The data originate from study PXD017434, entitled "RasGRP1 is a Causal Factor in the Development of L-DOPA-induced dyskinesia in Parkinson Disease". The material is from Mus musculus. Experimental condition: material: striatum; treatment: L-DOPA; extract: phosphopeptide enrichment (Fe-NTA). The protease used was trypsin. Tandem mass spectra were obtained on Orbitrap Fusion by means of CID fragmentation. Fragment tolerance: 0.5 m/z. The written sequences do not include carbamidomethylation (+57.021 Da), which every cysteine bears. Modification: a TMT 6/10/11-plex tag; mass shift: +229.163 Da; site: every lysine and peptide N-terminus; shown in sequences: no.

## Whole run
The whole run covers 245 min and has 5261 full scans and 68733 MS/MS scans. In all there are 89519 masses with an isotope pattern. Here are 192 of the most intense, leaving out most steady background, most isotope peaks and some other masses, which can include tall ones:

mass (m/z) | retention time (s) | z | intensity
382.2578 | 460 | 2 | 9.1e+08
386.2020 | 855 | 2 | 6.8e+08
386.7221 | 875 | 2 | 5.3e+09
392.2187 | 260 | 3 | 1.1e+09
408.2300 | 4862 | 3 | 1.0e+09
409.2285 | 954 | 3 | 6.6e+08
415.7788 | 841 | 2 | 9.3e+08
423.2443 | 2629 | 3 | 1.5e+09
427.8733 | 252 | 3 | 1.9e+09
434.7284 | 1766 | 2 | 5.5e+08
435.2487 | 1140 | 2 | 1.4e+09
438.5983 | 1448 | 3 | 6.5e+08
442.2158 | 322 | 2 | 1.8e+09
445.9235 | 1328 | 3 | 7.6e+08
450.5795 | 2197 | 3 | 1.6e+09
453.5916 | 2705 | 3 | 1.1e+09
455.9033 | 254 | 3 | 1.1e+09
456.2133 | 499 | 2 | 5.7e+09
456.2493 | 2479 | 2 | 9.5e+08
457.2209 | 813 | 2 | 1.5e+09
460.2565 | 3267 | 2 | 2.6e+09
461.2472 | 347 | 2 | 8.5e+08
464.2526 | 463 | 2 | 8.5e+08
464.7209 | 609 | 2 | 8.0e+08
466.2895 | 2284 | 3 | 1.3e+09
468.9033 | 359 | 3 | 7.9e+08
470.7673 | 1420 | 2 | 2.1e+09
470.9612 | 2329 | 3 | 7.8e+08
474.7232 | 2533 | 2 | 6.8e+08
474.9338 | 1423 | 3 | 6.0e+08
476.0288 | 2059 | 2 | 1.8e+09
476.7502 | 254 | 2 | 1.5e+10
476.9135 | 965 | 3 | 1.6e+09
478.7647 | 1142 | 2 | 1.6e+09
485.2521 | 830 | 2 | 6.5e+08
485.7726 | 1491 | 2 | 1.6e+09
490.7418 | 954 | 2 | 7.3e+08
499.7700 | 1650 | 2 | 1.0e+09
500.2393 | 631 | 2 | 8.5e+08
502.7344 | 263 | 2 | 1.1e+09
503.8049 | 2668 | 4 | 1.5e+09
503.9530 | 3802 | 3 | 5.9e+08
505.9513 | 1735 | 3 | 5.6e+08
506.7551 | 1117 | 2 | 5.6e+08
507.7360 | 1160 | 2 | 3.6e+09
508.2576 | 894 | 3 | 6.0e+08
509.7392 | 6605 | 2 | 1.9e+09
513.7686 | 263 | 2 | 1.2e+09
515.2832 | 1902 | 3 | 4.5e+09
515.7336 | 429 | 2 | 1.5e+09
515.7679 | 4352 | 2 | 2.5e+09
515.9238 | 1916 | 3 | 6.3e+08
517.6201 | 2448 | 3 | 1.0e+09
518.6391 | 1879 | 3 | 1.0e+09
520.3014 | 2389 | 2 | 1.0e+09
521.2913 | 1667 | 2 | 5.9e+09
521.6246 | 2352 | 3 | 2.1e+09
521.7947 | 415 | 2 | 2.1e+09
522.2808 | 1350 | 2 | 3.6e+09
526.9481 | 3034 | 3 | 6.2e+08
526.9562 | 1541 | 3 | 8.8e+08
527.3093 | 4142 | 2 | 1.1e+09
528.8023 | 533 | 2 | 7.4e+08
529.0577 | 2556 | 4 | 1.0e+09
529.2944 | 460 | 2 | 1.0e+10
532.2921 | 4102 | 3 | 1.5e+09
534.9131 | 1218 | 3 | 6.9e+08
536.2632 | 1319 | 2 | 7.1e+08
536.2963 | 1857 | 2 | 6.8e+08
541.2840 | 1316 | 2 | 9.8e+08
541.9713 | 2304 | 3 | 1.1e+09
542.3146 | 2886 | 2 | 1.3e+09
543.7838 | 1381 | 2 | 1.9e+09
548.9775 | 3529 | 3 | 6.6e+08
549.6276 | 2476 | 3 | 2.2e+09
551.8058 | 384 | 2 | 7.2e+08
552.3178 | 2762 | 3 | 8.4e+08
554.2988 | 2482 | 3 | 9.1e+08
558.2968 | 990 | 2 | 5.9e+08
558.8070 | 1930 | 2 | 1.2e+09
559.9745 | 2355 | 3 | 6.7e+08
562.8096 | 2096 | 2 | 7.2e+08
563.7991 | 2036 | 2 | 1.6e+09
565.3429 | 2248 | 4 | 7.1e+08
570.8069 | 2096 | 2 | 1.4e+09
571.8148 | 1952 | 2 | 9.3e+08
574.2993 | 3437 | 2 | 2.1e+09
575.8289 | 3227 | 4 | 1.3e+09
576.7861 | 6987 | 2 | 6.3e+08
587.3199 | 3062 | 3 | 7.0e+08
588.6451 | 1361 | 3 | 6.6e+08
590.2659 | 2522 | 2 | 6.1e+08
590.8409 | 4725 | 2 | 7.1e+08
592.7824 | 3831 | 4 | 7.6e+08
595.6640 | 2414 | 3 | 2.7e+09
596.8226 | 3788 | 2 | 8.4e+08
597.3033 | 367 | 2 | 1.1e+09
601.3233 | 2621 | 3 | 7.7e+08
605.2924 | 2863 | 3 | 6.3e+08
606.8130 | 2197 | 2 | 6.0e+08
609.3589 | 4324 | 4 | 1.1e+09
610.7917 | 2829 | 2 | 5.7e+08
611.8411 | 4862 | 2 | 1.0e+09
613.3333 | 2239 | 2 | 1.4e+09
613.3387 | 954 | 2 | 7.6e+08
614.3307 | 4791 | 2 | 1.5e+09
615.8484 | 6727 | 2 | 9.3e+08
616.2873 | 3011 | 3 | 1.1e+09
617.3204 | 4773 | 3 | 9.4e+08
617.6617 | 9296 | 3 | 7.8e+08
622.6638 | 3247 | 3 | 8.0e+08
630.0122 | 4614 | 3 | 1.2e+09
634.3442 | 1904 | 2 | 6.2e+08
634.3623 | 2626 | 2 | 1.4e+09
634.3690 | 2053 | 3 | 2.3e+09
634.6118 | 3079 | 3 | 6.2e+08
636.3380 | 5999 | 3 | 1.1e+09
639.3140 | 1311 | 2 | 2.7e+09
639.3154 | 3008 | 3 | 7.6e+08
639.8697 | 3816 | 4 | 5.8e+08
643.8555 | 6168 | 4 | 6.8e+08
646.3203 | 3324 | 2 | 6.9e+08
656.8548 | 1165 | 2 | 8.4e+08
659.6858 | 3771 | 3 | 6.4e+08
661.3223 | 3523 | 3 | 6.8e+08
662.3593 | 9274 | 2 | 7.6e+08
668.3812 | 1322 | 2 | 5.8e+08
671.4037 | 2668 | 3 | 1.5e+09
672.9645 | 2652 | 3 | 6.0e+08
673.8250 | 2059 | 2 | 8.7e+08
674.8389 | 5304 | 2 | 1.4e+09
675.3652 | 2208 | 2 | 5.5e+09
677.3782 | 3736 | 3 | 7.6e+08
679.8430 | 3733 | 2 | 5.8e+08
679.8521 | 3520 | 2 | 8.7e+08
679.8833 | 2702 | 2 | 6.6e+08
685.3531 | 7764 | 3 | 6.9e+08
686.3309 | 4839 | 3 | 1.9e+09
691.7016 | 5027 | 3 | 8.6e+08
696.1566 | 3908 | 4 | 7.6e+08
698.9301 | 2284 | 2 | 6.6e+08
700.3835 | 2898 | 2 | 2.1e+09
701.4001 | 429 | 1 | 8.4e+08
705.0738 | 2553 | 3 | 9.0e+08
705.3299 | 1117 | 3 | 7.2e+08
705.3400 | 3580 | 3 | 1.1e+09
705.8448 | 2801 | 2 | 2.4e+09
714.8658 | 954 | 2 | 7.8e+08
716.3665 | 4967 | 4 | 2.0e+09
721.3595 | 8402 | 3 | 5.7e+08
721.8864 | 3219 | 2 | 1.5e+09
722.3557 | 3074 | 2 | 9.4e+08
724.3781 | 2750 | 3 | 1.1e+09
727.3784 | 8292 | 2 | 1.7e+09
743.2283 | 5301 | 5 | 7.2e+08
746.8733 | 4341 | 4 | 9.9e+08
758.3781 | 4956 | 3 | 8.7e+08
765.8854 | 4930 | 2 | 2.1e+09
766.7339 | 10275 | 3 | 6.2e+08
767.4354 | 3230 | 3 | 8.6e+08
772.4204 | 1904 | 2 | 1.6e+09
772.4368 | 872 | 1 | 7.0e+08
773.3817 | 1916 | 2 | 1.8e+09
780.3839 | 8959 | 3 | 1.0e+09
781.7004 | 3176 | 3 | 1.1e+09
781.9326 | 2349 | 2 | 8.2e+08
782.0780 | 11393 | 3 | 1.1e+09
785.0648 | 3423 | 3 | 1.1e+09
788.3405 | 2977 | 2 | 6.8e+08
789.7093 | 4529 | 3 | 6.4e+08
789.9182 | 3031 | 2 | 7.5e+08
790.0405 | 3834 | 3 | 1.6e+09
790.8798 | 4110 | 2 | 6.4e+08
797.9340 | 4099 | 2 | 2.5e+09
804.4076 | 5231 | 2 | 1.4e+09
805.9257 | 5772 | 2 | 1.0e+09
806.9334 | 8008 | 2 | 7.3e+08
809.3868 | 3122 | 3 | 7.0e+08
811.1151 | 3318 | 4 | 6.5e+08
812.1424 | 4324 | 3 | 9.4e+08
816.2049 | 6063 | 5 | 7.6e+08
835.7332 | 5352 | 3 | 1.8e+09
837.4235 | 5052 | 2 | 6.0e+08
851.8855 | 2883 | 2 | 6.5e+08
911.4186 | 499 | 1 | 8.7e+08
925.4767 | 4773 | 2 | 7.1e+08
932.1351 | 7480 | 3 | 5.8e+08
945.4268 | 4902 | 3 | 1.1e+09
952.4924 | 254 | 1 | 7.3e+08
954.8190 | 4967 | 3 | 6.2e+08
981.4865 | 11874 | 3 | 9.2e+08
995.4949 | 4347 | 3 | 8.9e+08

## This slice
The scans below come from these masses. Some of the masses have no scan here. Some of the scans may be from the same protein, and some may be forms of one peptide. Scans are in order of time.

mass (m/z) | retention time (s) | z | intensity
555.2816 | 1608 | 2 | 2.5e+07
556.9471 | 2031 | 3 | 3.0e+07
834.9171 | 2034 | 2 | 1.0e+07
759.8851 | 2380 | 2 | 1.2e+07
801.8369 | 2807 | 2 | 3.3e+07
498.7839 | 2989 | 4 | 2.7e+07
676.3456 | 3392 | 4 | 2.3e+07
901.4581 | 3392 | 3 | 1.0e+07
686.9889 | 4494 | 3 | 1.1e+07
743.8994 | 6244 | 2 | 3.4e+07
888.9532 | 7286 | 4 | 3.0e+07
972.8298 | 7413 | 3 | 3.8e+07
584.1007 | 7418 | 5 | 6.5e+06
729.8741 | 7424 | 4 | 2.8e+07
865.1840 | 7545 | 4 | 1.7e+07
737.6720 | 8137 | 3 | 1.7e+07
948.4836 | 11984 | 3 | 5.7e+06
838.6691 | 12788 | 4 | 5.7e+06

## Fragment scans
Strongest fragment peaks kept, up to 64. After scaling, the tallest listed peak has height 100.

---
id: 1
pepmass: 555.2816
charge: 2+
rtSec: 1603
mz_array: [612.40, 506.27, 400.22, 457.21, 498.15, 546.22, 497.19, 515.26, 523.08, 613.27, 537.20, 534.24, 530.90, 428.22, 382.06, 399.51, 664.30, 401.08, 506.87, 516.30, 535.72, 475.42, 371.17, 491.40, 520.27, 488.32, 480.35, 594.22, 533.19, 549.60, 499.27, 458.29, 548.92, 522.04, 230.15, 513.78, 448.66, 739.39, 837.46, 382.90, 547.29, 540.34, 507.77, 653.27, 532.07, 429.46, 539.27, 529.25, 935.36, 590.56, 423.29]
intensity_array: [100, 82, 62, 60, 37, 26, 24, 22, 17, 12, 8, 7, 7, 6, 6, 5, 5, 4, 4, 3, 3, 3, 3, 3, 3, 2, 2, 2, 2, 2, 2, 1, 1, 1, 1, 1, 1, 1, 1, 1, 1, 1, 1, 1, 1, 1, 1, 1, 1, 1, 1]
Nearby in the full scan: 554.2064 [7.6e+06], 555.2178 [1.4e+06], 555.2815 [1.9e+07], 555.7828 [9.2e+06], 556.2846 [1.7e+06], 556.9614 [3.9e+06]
Call: ST(+79.97)PSGPVR (0.80); or S(+79.97)TPSGPVR (0.15)
Fragment assignments for the leading candidate: [(371.17, "y3"), (400.22, "b2-H3PO4"), (401.08, "b2-H3PO4 13C"), (428.22, "y4"), (497.19, "b3-H3PO4"), (498.15, "b2"), (499.27, "b2 13C"), (506.27, "precursor-H3PO4++"), (515.26, "y5"), (516.30, "y5 13C"), (546.22, "precursor-H2O++"), (594.22, "y6-H2O"), (612.40, "y6"), (613.27, "y6 13C"), (664.30, "b4-H2O"), (837.46, "b7-H3PO4")]

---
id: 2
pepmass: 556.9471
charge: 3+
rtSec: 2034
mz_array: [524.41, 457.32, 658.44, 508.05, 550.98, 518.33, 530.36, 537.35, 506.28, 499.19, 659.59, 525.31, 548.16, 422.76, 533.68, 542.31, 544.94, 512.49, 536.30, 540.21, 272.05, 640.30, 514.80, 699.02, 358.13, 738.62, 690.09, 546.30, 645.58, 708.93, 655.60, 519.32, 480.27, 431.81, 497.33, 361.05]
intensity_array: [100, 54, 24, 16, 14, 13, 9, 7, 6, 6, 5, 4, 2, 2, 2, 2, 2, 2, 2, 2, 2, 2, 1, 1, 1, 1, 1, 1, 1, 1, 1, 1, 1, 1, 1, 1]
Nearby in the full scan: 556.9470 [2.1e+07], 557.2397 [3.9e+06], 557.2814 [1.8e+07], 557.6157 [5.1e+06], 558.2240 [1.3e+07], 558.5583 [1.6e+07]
Call: QGSGRES(+79.97)PSLVSR (0.95)
Fragment assignments: [(422.76, "b6++"), (457.32, "b7-H3PO4++"), (524.41, "precursor-H3PO4+++"), (550.98, "precursor-H2O+++"), (658.44, "y6"), (659.59, "y6 13C")]

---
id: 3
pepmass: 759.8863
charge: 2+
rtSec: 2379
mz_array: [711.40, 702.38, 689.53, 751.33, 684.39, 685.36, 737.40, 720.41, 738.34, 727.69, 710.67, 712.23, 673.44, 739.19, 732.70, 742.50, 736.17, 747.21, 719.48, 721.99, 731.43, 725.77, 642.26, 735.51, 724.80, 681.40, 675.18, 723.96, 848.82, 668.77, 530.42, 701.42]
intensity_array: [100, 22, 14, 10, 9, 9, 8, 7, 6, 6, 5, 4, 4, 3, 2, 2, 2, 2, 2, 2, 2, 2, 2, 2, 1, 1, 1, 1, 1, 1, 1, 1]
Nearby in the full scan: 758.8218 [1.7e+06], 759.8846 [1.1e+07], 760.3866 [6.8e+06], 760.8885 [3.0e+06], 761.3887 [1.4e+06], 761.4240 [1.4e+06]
Call: TVHTS(+79.97)PGGGLGAR (0.80); or TVHT(+79.97)SPGGGLGAR (0.05); or something else (0.15)
Fragment assignments for the leading candidate: [(684.39, "y8"), (711.40, "precursor-H3PO4++"), (737.40, "b5-H3PO4")]

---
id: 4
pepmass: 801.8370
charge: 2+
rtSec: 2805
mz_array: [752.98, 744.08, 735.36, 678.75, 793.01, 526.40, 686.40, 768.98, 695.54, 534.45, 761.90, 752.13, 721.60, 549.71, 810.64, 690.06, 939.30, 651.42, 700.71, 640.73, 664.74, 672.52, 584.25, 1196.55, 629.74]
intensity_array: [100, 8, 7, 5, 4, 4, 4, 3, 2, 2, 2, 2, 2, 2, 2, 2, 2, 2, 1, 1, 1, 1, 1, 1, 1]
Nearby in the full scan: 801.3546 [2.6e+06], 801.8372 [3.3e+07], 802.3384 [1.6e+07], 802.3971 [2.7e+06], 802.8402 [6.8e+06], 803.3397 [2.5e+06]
Call: RAS(+79.97)GEEQECLD (0.99)
Fragment assignments: [(526.40, "b3-H3PO4"), (534.45, "b7++"), (686.40, "b10-H3PO4++"), (735.36, "b10++"), (752.98, "precursor-H3PO4++"), (793.01, "precursor-H2O++"), (1196.55, "b8")]

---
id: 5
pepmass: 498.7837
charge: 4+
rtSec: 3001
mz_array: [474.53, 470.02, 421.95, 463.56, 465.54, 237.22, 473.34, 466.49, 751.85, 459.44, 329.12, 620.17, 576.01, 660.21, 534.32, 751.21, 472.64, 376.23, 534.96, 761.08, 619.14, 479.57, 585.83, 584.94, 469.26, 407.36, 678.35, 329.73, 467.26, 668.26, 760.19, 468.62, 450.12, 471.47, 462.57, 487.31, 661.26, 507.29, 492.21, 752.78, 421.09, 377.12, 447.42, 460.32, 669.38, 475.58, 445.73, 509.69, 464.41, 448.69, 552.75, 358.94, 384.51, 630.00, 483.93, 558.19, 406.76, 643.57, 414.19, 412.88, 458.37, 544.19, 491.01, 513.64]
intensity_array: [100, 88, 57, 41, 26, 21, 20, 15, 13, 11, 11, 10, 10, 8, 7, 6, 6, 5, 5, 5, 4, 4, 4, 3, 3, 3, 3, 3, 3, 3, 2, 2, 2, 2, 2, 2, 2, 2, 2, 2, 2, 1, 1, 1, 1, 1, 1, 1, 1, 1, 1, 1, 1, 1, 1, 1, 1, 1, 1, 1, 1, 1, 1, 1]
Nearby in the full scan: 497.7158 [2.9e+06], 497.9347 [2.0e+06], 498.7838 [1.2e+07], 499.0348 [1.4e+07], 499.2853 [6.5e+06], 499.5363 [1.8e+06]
Call: FPLHYSANVNIMK (0.30); or something else (0.70)
Fragment assignments: [(376.23, "y1"), (474.53, "y6++"), (620.17, "y3")]

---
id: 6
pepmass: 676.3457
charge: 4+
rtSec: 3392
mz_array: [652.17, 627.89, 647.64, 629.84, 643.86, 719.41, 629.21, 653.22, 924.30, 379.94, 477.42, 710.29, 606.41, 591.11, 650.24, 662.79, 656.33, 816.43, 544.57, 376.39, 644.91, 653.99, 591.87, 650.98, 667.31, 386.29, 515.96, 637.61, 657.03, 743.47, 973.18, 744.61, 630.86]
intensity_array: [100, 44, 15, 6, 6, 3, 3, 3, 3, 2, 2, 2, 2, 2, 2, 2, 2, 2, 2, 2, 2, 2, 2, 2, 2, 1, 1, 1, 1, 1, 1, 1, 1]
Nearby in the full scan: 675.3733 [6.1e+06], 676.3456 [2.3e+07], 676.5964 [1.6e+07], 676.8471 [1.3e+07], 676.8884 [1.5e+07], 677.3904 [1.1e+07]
Call: RQEDSGQNEKAS(+79.97)DLETK (0.90); or RQEDS(+79.97)GQNEKASDLETK (0.05)
Fragment assignments for the leading candidate: [(379.94, "b4++"), (477.42, "y2"), (591.11, "b12-H3PO4+++"), (606.41, "y3"), (652.17, "precursor-H3PO4++++"), (710.29, "b15-H3PO4+++"), (719.41, "y4"), (924.30, "y13-H3PO4++")]

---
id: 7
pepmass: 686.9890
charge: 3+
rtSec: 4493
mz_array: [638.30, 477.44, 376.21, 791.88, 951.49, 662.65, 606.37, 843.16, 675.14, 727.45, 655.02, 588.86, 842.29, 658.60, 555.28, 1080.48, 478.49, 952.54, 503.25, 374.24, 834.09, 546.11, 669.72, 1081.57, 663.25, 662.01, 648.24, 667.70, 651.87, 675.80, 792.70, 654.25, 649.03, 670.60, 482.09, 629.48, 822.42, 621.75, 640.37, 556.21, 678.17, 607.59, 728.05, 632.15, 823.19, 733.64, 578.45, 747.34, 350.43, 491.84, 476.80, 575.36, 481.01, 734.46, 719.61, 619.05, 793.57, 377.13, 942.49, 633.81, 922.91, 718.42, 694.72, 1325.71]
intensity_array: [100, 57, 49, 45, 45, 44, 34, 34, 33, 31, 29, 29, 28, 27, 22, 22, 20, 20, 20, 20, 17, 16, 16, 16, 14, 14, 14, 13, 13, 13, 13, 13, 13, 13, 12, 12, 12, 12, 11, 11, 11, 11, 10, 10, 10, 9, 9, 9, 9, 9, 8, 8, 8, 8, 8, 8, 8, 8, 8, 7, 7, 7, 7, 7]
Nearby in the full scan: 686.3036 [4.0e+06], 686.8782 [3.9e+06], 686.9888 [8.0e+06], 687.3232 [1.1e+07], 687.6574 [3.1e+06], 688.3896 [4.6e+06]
Call: VTGS(+79.97)PAEEDEEETK (0.80); or VT(+79.97)GSPAEEDEEETK (0.20)
Fragment assignments for the leading candidate: [(376.21, "y1"), (377.13, "y1 13C"), (477.44, "y2"), (478.49, "y2 13C"), (491.84, "b8-H3PO4++"), (606.37, "y3"), (619.05, "y8++"), (654.25, "b4"), (655.02, "y9++"), (662.65, "b10++"), (727.45, "b11++"), (791.88, "b12++"), (822.42, "b6"), (842.29, "b13++"), (951.49, "b7"), (952.54, "b7 13C"), (1080.48, "b8"), (1081.57, "b8 13C")]

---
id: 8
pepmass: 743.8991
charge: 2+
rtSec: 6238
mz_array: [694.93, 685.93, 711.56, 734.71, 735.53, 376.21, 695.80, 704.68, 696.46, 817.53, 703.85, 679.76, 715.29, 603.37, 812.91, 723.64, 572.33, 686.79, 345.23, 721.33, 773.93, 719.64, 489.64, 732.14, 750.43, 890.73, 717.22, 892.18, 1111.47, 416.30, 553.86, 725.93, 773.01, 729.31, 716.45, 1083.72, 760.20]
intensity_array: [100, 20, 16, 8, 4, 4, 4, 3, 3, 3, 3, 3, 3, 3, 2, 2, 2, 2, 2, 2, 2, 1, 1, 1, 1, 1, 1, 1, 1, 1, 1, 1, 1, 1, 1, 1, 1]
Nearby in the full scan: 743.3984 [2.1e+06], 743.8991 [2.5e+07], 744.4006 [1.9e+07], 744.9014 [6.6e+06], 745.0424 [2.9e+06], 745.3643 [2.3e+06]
Call: DASS(+79.97)LTNLK (0.55); or DAS(+79.97)SLTNLK (0.40)
Fragment assignments for the leading candidate: [(345.23, "b1"), (376.21, "y1"), (572.33, "b4-H3PO4"), (603.37, "y3"), (694.93, "precursor-H3PO4++"), (704.68, "y4"), (734.71, "precursor-H2O++"), (817.53, "y5")]

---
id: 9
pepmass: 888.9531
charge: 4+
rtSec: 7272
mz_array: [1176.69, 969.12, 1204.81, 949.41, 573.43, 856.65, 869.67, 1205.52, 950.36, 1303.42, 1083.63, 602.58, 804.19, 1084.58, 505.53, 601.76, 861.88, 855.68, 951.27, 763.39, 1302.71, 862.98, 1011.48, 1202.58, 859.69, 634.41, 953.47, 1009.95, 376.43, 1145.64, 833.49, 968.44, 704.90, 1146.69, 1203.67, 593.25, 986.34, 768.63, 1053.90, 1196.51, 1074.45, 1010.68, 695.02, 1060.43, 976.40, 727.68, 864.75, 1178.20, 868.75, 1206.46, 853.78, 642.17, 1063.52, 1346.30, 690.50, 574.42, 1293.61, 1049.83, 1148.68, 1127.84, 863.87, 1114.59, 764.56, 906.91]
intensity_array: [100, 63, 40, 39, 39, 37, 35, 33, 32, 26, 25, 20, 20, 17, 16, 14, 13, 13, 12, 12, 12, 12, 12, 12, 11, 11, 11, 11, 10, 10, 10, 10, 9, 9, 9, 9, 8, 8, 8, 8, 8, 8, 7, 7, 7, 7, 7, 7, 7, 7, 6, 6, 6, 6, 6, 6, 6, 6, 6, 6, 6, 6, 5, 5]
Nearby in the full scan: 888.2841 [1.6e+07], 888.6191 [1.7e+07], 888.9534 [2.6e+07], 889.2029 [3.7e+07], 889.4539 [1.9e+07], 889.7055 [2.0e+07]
Call: LTVENS(+79.97)PKQETGITEGQGPVGEEEEK (0.70); or LT(+79.97)VENSPKQETGITEGQGPVGEEEEK (0.20); or LTVENSPKQET(+79.97)GITEGQGPVGEEEEK (0.05)
Fragment assignments for the leading candidate: [(376.43, "y1"), (505.53, "y2"), (573.43, "y8++"), (601.76, "y9++"), (634.41, "y3"), (763.39, "y4"), (764.56, "y4 13C"), (768.63, "b9++"), (949.41, "y6"), (953.47, "b6"), (968.44, "b13++"), (1009.95, "y17++ or b14-H2O++"), (1063.52, "b16-H3PO4++"), (1083.63, "b15++"), (1145.64, "y8"), (1146.69, "y8 13C"), (1202.58, "y9"), (1203.67, "y9 13C"), (1204.81, "b18++"), (1293.61, "b20-H2O++"), (1302.71, "b20++")]

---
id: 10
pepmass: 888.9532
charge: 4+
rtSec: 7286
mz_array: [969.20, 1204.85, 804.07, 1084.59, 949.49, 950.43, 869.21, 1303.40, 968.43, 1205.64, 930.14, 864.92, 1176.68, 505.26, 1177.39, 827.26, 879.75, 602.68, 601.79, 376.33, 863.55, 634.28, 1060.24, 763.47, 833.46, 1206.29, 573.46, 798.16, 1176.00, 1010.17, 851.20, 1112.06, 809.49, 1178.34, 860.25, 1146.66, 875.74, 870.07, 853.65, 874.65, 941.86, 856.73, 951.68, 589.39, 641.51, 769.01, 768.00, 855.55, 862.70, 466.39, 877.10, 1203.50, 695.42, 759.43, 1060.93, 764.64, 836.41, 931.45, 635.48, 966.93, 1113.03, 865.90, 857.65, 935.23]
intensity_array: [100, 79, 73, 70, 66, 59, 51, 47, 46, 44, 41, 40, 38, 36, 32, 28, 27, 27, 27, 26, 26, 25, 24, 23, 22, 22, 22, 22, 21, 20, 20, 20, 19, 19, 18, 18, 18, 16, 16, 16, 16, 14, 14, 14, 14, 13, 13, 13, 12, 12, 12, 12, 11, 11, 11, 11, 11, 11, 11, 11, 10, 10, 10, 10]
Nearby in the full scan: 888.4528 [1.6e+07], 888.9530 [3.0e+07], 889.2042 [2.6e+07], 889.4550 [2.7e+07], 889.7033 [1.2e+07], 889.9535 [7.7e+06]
Call: LTVENS(+79.97)PKQETGITEGQGPVGEEEEK (0.60); or LT(+79.97)VENSPKQETGITEGQGPVGEEEEK (0.20); or LTVENSPKQET(+79.97)GITEGQGPVGEEEEK (0.10)
Fragment assignments for the leading candidate: [(376.33, "y1"), (505.26, "y2"), (573.46, "y8++"), (601.79, "y9++"), (634.28, "y3"), (635.48, "y3 13C"), (763.47, "y4"), (764.64, "y4 13C"), (809.49, "y13++"), (855.55, "b6-H3PO4"), (864.92, "precursor-H3PO4++++"), (931.45, "y6-H2O"), (949.49, "y6"), (968.43, "b13++"), (1112.06, "b16++"), (1204.85, "b18++")]

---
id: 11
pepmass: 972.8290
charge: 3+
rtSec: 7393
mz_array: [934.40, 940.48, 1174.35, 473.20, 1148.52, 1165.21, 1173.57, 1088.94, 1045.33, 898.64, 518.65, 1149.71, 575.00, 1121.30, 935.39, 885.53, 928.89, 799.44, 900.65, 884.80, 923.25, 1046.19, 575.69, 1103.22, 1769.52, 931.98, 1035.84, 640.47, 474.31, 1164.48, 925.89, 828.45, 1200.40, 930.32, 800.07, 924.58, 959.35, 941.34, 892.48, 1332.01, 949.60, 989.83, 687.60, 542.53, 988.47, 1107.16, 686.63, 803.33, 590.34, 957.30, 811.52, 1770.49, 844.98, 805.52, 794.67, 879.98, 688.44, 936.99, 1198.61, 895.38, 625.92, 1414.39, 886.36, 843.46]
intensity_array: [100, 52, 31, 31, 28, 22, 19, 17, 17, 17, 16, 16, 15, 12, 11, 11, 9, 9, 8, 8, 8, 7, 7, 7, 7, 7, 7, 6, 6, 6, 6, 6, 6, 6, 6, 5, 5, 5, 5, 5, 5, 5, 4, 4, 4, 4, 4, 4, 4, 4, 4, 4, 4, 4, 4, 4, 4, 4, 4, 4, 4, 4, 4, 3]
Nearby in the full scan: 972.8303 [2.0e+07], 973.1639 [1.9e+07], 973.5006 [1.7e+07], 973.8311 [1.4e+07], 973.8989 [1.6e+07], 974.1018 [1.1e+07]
Call: PGSSQLVHIPEETQENISTS(+79.97)PK (0.95)
Fragment assignments: [(473.20, "y2"), (474.31, "y2 13C"), (518.65, "b8++"), (575.00, "b9++"), (799.44, "b6"), (828.45, "y5"), (843.46, "y6-H3PO4"), (884.80, "y13++"), (892.48, "y14-H3PO4++"), (898.64, "b7"), (940.48, "precursor-H3PO4+++"), (988.47, "b16++"), (1045.33, "b17++"), (1088.94, "b18++"), (1148.52, "b9"), (1149.71, "b9 13C"), (1173.57, "b20-H3PO4++"), (1174.35, "y19-H3PO4++")]

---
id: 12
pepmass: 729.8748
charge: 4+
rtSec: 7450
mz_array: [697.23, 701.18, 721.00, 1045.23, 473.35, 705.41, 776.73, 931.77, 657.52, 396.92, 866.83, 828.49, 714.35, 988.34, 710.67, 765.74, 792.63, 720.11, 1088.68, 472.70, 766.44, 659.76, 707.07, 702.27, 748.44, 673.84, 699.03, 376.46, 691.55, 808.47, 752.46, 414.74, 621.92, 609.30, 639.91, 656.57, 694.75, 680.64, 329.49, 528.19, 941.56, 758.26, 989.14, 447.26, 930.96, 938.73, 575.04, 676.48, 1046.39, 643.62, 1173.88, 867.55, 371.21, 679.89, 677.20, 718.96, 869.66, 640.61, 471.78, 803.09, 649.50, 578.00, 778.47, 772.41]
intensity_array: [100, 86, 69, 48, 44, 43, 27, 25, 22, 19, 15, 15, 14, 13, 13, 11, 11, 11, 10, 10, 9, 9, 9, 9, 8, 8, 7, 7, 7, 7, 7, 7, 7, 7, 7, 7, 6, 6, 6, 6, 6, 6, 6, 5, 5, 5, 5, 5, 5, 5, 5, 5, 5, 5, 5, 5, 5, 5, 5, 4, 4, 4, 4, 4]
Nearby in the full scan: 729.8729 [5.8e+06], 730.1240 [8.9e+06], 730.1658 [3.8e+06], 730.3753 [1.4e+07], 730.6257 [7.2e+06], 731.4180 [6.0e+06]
Same neutral mass as scan 11, in a different charge state. The peaks in common include scan 11's b16++, b17++, b18++, y2 and y5.
Call: PGSSQLVHIPEETQENISTS(+79.97)PK (0.90); or PGSSQLVHIPEETQENIST(+79.97)SPK (0.05)
Fragment assignments for the leading candidate: [(376.46, "y1"), (473.35, "y2"), (705.41, "precursor-H3PO4++++"), (752.46, "b12++"), (803.09, "b13++"), (828.49, "y5"), (866.83, "b14++"), (931.77, "b15++"), (988.34, "b16++"), (1045.23, "b17++"), (1088.68, "b18++"), (1173.88, "b20-H3PO4++")]

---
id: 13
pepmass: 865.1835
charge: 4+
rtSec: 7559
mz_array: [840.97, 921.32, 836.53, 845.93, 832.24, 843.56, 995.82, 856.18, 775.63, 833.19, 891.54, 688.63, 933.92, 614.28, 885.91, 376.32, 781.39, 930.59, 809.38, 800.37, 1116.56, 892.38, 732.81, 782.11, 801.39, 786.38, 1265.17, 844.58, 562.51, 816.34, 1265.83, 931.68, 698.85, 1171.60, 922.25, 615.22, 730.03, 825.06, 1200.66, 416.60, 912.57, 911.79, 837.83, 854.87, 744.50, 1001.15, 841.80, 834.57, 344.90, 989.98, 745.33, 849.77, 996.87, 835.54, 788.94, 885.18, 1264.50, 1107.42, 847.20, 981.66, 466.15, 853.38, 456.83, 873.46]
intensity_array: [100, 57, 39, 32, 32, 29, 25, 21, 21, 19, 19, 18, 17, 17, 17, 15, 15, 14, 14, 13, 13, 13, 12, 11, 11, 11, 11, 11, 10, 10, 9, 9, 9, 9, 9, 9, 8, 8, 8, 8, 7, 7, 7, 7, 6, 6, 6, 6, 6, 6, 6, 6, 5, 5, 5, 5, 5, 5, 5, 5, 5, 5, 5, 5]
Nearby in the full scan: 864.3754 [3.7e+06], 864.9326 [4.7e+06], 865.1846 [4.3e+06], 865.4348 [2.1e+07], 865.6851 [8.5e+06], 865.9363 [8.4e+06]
Call: VEAHPENNRPIIQIPSSTEGEGSGS(+79.97)WK (0.80); or VEAHPENNRPIIQIPSSTEGEGS(+79.97)GSWK (0.05)
Fragment assignments for the leading candidate: [(344.90, "y4-H3PO4++"), (376.32, "y1"), (562.51, "y2"), (786.38, "y4"), (809.38, "y13++"), (840.97, "precursor-H3PO4++++"), (873.46, "y5"), (921.32, "b14++"), (930.59, "y6"), (931.68, "y6 13C"), (1107.42, "b18++"), (1116.56, "y8"), (1171.60, "b19++")]

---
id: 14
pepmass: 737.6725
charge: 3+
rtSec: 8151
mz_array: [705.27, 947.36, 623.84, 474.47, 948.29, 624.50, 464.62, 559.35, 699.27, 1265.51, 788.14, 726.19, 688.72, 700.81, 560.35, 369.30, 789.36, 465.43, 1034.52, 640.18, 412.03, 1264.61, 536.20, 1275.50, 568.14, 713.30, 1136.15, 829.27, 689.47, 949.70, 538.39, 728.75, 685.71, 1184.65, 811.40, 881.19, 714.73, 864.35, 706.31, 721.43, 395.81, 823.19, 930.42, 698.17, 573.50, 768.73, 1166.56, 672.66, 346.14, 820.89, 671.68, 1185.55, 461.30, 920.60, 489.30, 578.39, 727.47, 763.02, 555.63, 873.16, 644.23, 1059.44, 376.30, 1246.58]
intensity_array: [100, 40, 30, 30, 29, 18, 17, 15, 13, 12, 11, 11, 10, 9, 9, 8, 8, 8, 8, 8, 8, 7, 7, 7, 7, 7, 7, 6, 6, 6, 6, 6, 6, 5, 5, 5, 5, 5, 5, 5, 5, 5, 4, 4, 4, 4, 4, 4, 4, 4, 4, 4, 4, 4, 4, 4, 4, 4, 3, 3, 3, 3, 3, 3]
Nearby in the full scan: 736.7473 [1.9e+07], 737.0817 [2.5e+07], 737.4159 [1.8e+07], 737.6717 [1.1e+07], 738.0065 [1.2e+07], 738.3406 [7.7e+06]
Call: MSLQVMDTEPEGQS(+79.97)PPR (0.99)
Fragment assignments: [(369.30, "y3"), (474.47, "y8++"), (536.20, "y4"), (559.35, "b8-H2O++"), (623.84, "b9-H2O++"), (705.27, "precursor-H3PO4+++"), (721.43, "y6"), (947.36, "y8"), (948.29, "y8 13C"), (1034.52, "b7"), (1059.44, "y9-NH3"), (1246.58, "b9-H2O"), (1264.61, "b9"), (1275.50, "y11-NH3")]

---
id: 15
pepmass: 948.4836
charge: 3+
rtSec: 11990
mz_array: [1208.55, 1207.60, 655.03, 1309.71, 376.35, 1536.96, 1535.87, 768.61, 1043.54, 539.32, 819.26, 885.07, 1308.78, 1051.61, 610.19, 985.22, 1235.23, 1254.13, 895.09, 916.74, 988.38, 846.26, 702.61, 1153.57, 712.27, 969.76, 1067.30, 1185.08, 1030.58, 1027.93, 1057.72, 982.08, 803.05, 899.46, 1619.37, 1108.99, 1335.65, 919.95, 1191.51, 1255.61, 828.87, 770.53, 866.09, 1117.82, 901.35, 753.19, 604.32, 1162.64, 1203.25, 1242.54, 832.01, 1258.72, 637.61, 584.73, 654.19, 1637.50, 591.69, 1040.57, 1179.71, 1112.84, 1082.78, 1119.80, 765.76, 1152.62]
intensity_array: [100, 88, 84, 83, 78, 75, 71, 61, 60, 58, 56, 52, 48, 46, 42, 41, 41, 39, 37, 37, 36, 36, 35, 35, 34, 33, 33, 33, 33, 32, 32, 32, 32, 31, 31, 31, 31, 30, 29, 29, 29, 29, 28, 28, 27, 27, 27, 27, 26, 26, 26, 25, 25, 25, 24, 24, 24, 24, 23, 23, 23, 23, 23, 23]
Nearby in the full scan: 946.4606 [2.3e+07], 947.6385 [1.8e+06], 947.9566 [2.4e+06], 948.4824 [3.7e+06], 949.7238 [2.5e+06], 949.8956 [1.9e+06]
Call: VAS(+79.97)LQEELQDITPEEEIAYK (0.90)
Fragment assignments: [(376.35, "y1"), (539.32, "y2 or a3"), (604.32, "y8++"), (610.19, "y3"), (712.27, "b10++"), (768.61, "b11++"), (819.26, "b12++"), (1082.78, "y16++"), (1117.82, "b17++"), (1162.64, "b8-NH3"), (1179.71, "b8"), (1207.60, "y8"), (1308.78, "y9"), (1535.87, "b11"), (1536.96, "y11")]

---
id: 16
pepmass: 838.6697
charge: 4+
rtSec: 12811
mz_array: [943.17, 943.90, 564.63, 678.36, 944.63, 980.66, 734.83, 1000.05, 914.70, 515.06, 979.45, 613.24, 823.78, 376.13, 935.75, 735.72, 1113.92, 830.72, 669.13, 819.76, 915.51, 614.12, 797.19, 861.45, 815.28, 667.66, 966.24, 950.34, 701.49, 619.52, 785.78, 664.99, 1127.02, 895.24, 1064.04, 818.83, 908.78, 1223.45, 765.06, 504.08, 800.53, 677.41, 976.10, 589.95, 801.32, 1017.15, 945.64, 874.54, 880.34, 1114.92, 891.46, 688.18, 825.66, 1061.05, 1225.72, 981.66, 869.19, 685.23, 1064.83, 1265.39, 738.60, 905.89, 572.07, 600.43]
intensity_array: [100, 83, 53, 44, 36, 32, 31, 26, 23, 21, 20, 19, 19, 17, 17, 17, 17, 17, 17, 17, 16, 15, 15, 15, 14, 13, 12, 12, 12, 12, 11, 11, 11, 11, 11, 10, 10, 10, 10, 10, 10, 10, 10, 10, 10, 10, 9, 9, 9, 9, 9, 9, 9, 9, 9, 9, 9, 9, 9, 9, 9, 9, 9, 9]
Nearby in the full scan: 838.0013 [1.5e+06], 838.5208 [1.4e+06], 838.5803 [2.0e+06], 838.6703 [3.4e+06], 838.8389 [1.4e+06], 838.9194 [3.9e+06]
Call: TS(+79.97)PTPSVFVELGEEELEAVTARPEAVER (0.75); or TSPT(+79.97)PSVFVELGEEELEAVTARPEAVER (0.05); or something else (0.20)
Fragment assignments for the leading candidate: [(564.63, "y10++"), (880.34, "b6"), (914.70, "y16++"), (943.17, "y17++"), (979.45, "b7"), (1064.04, "y19++ or b18-H3PO4++"), (1113.92, "y20++ or b19-H3PO4++"), (1225.72, "b9")]

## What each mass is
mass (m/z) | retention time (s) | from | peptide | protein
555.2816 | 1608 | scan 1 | ST(+79.97)PSGPVR (site uncertain) | Rbmxl1
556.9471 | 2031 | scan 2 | QGSGRES(+79.97)PSLVSR | Atxn2l
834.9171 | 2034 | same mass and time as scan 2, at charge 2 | QGSGRES(+79.97)PSLVSR | Atxn2l
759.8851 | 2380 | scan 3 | TVHTS(+79.97)PGGGLGAR (site uncertain) | Plppr4
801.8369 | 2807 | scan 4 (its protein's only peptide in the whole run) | RAS(+79.97)GEEQECLD | Purg (rests on one peptide)
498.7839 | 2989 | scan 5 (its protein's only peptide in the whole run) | FPLHYSANVNIMK (only a guess) | Uncharacterized protein (Q8CBV6), if the peptide is right (rests on one peptide)
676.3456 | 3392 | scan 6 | RQEDSGQNEKAS(+79.97)DLETK (site uncertain) | Coil
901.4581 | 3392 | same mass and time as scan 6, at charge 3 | RQEDSGQNEKAS(+79.97)DLETK (site uncertain) | Coil
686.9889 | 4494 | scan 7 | VTGS(+79.97)PAEEDEEETK (site uncertain) | Coil
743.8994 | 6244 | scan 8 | DASS(+79.97)LTNLK (site uncertain) | Plppr4
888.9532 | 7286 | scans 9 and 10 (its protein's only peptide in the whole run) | LTVENS(+79.97)PKQETGITEGQGPVGEEEEK (site uncertain) | Denr (rests on one peptide)
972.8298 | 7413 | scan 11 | PGSSQLVHIPEETQENISTS(+79.97)PK | Plppr4
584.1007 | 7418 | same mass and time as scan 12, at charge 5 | PGSSQLVHIPEETQENISTS(+79.97)PK (site uncertain) | Plppr4
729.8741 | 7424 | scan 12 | PGSSQLVHIPEETQENISTS(+79.97)PK (site uncertain) | Plppr4
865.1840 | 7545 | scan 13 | VEAHPENNRPIIQIPSSTEGEGSGS(+79.97)WK (site uncertain) | Plppr4
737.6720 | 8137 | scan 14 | MSLQVMDTEPEGQS(+79.97)PPR | Plppr4
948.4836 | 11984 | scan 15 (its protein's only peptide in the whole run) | VAS(+79.97)LQEELQDITPEEEIAYK | Ankrd34b (rests on one peptide)
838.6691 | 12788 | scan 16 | TS(+79.97)PTPSVFVELGEEELEAVTARPEAVER (site uncertain) | Bcl2l13

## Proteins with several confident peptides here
- Scans 3, 8, 11, 12, 13 and 14: 5 peptides of Phospholipid phosphatase-related protein type 4 (Plppr4, Q7TME0). These scans cover residues 33-45, 383-391, 461-477, 530-551 and 625-651 of its 766 residues.
- Scans 6 and 7: 2 peptides of Coilin (Coil, Q5SU73). These scans cover residues 135-151 and 168-181 of its 570 residues.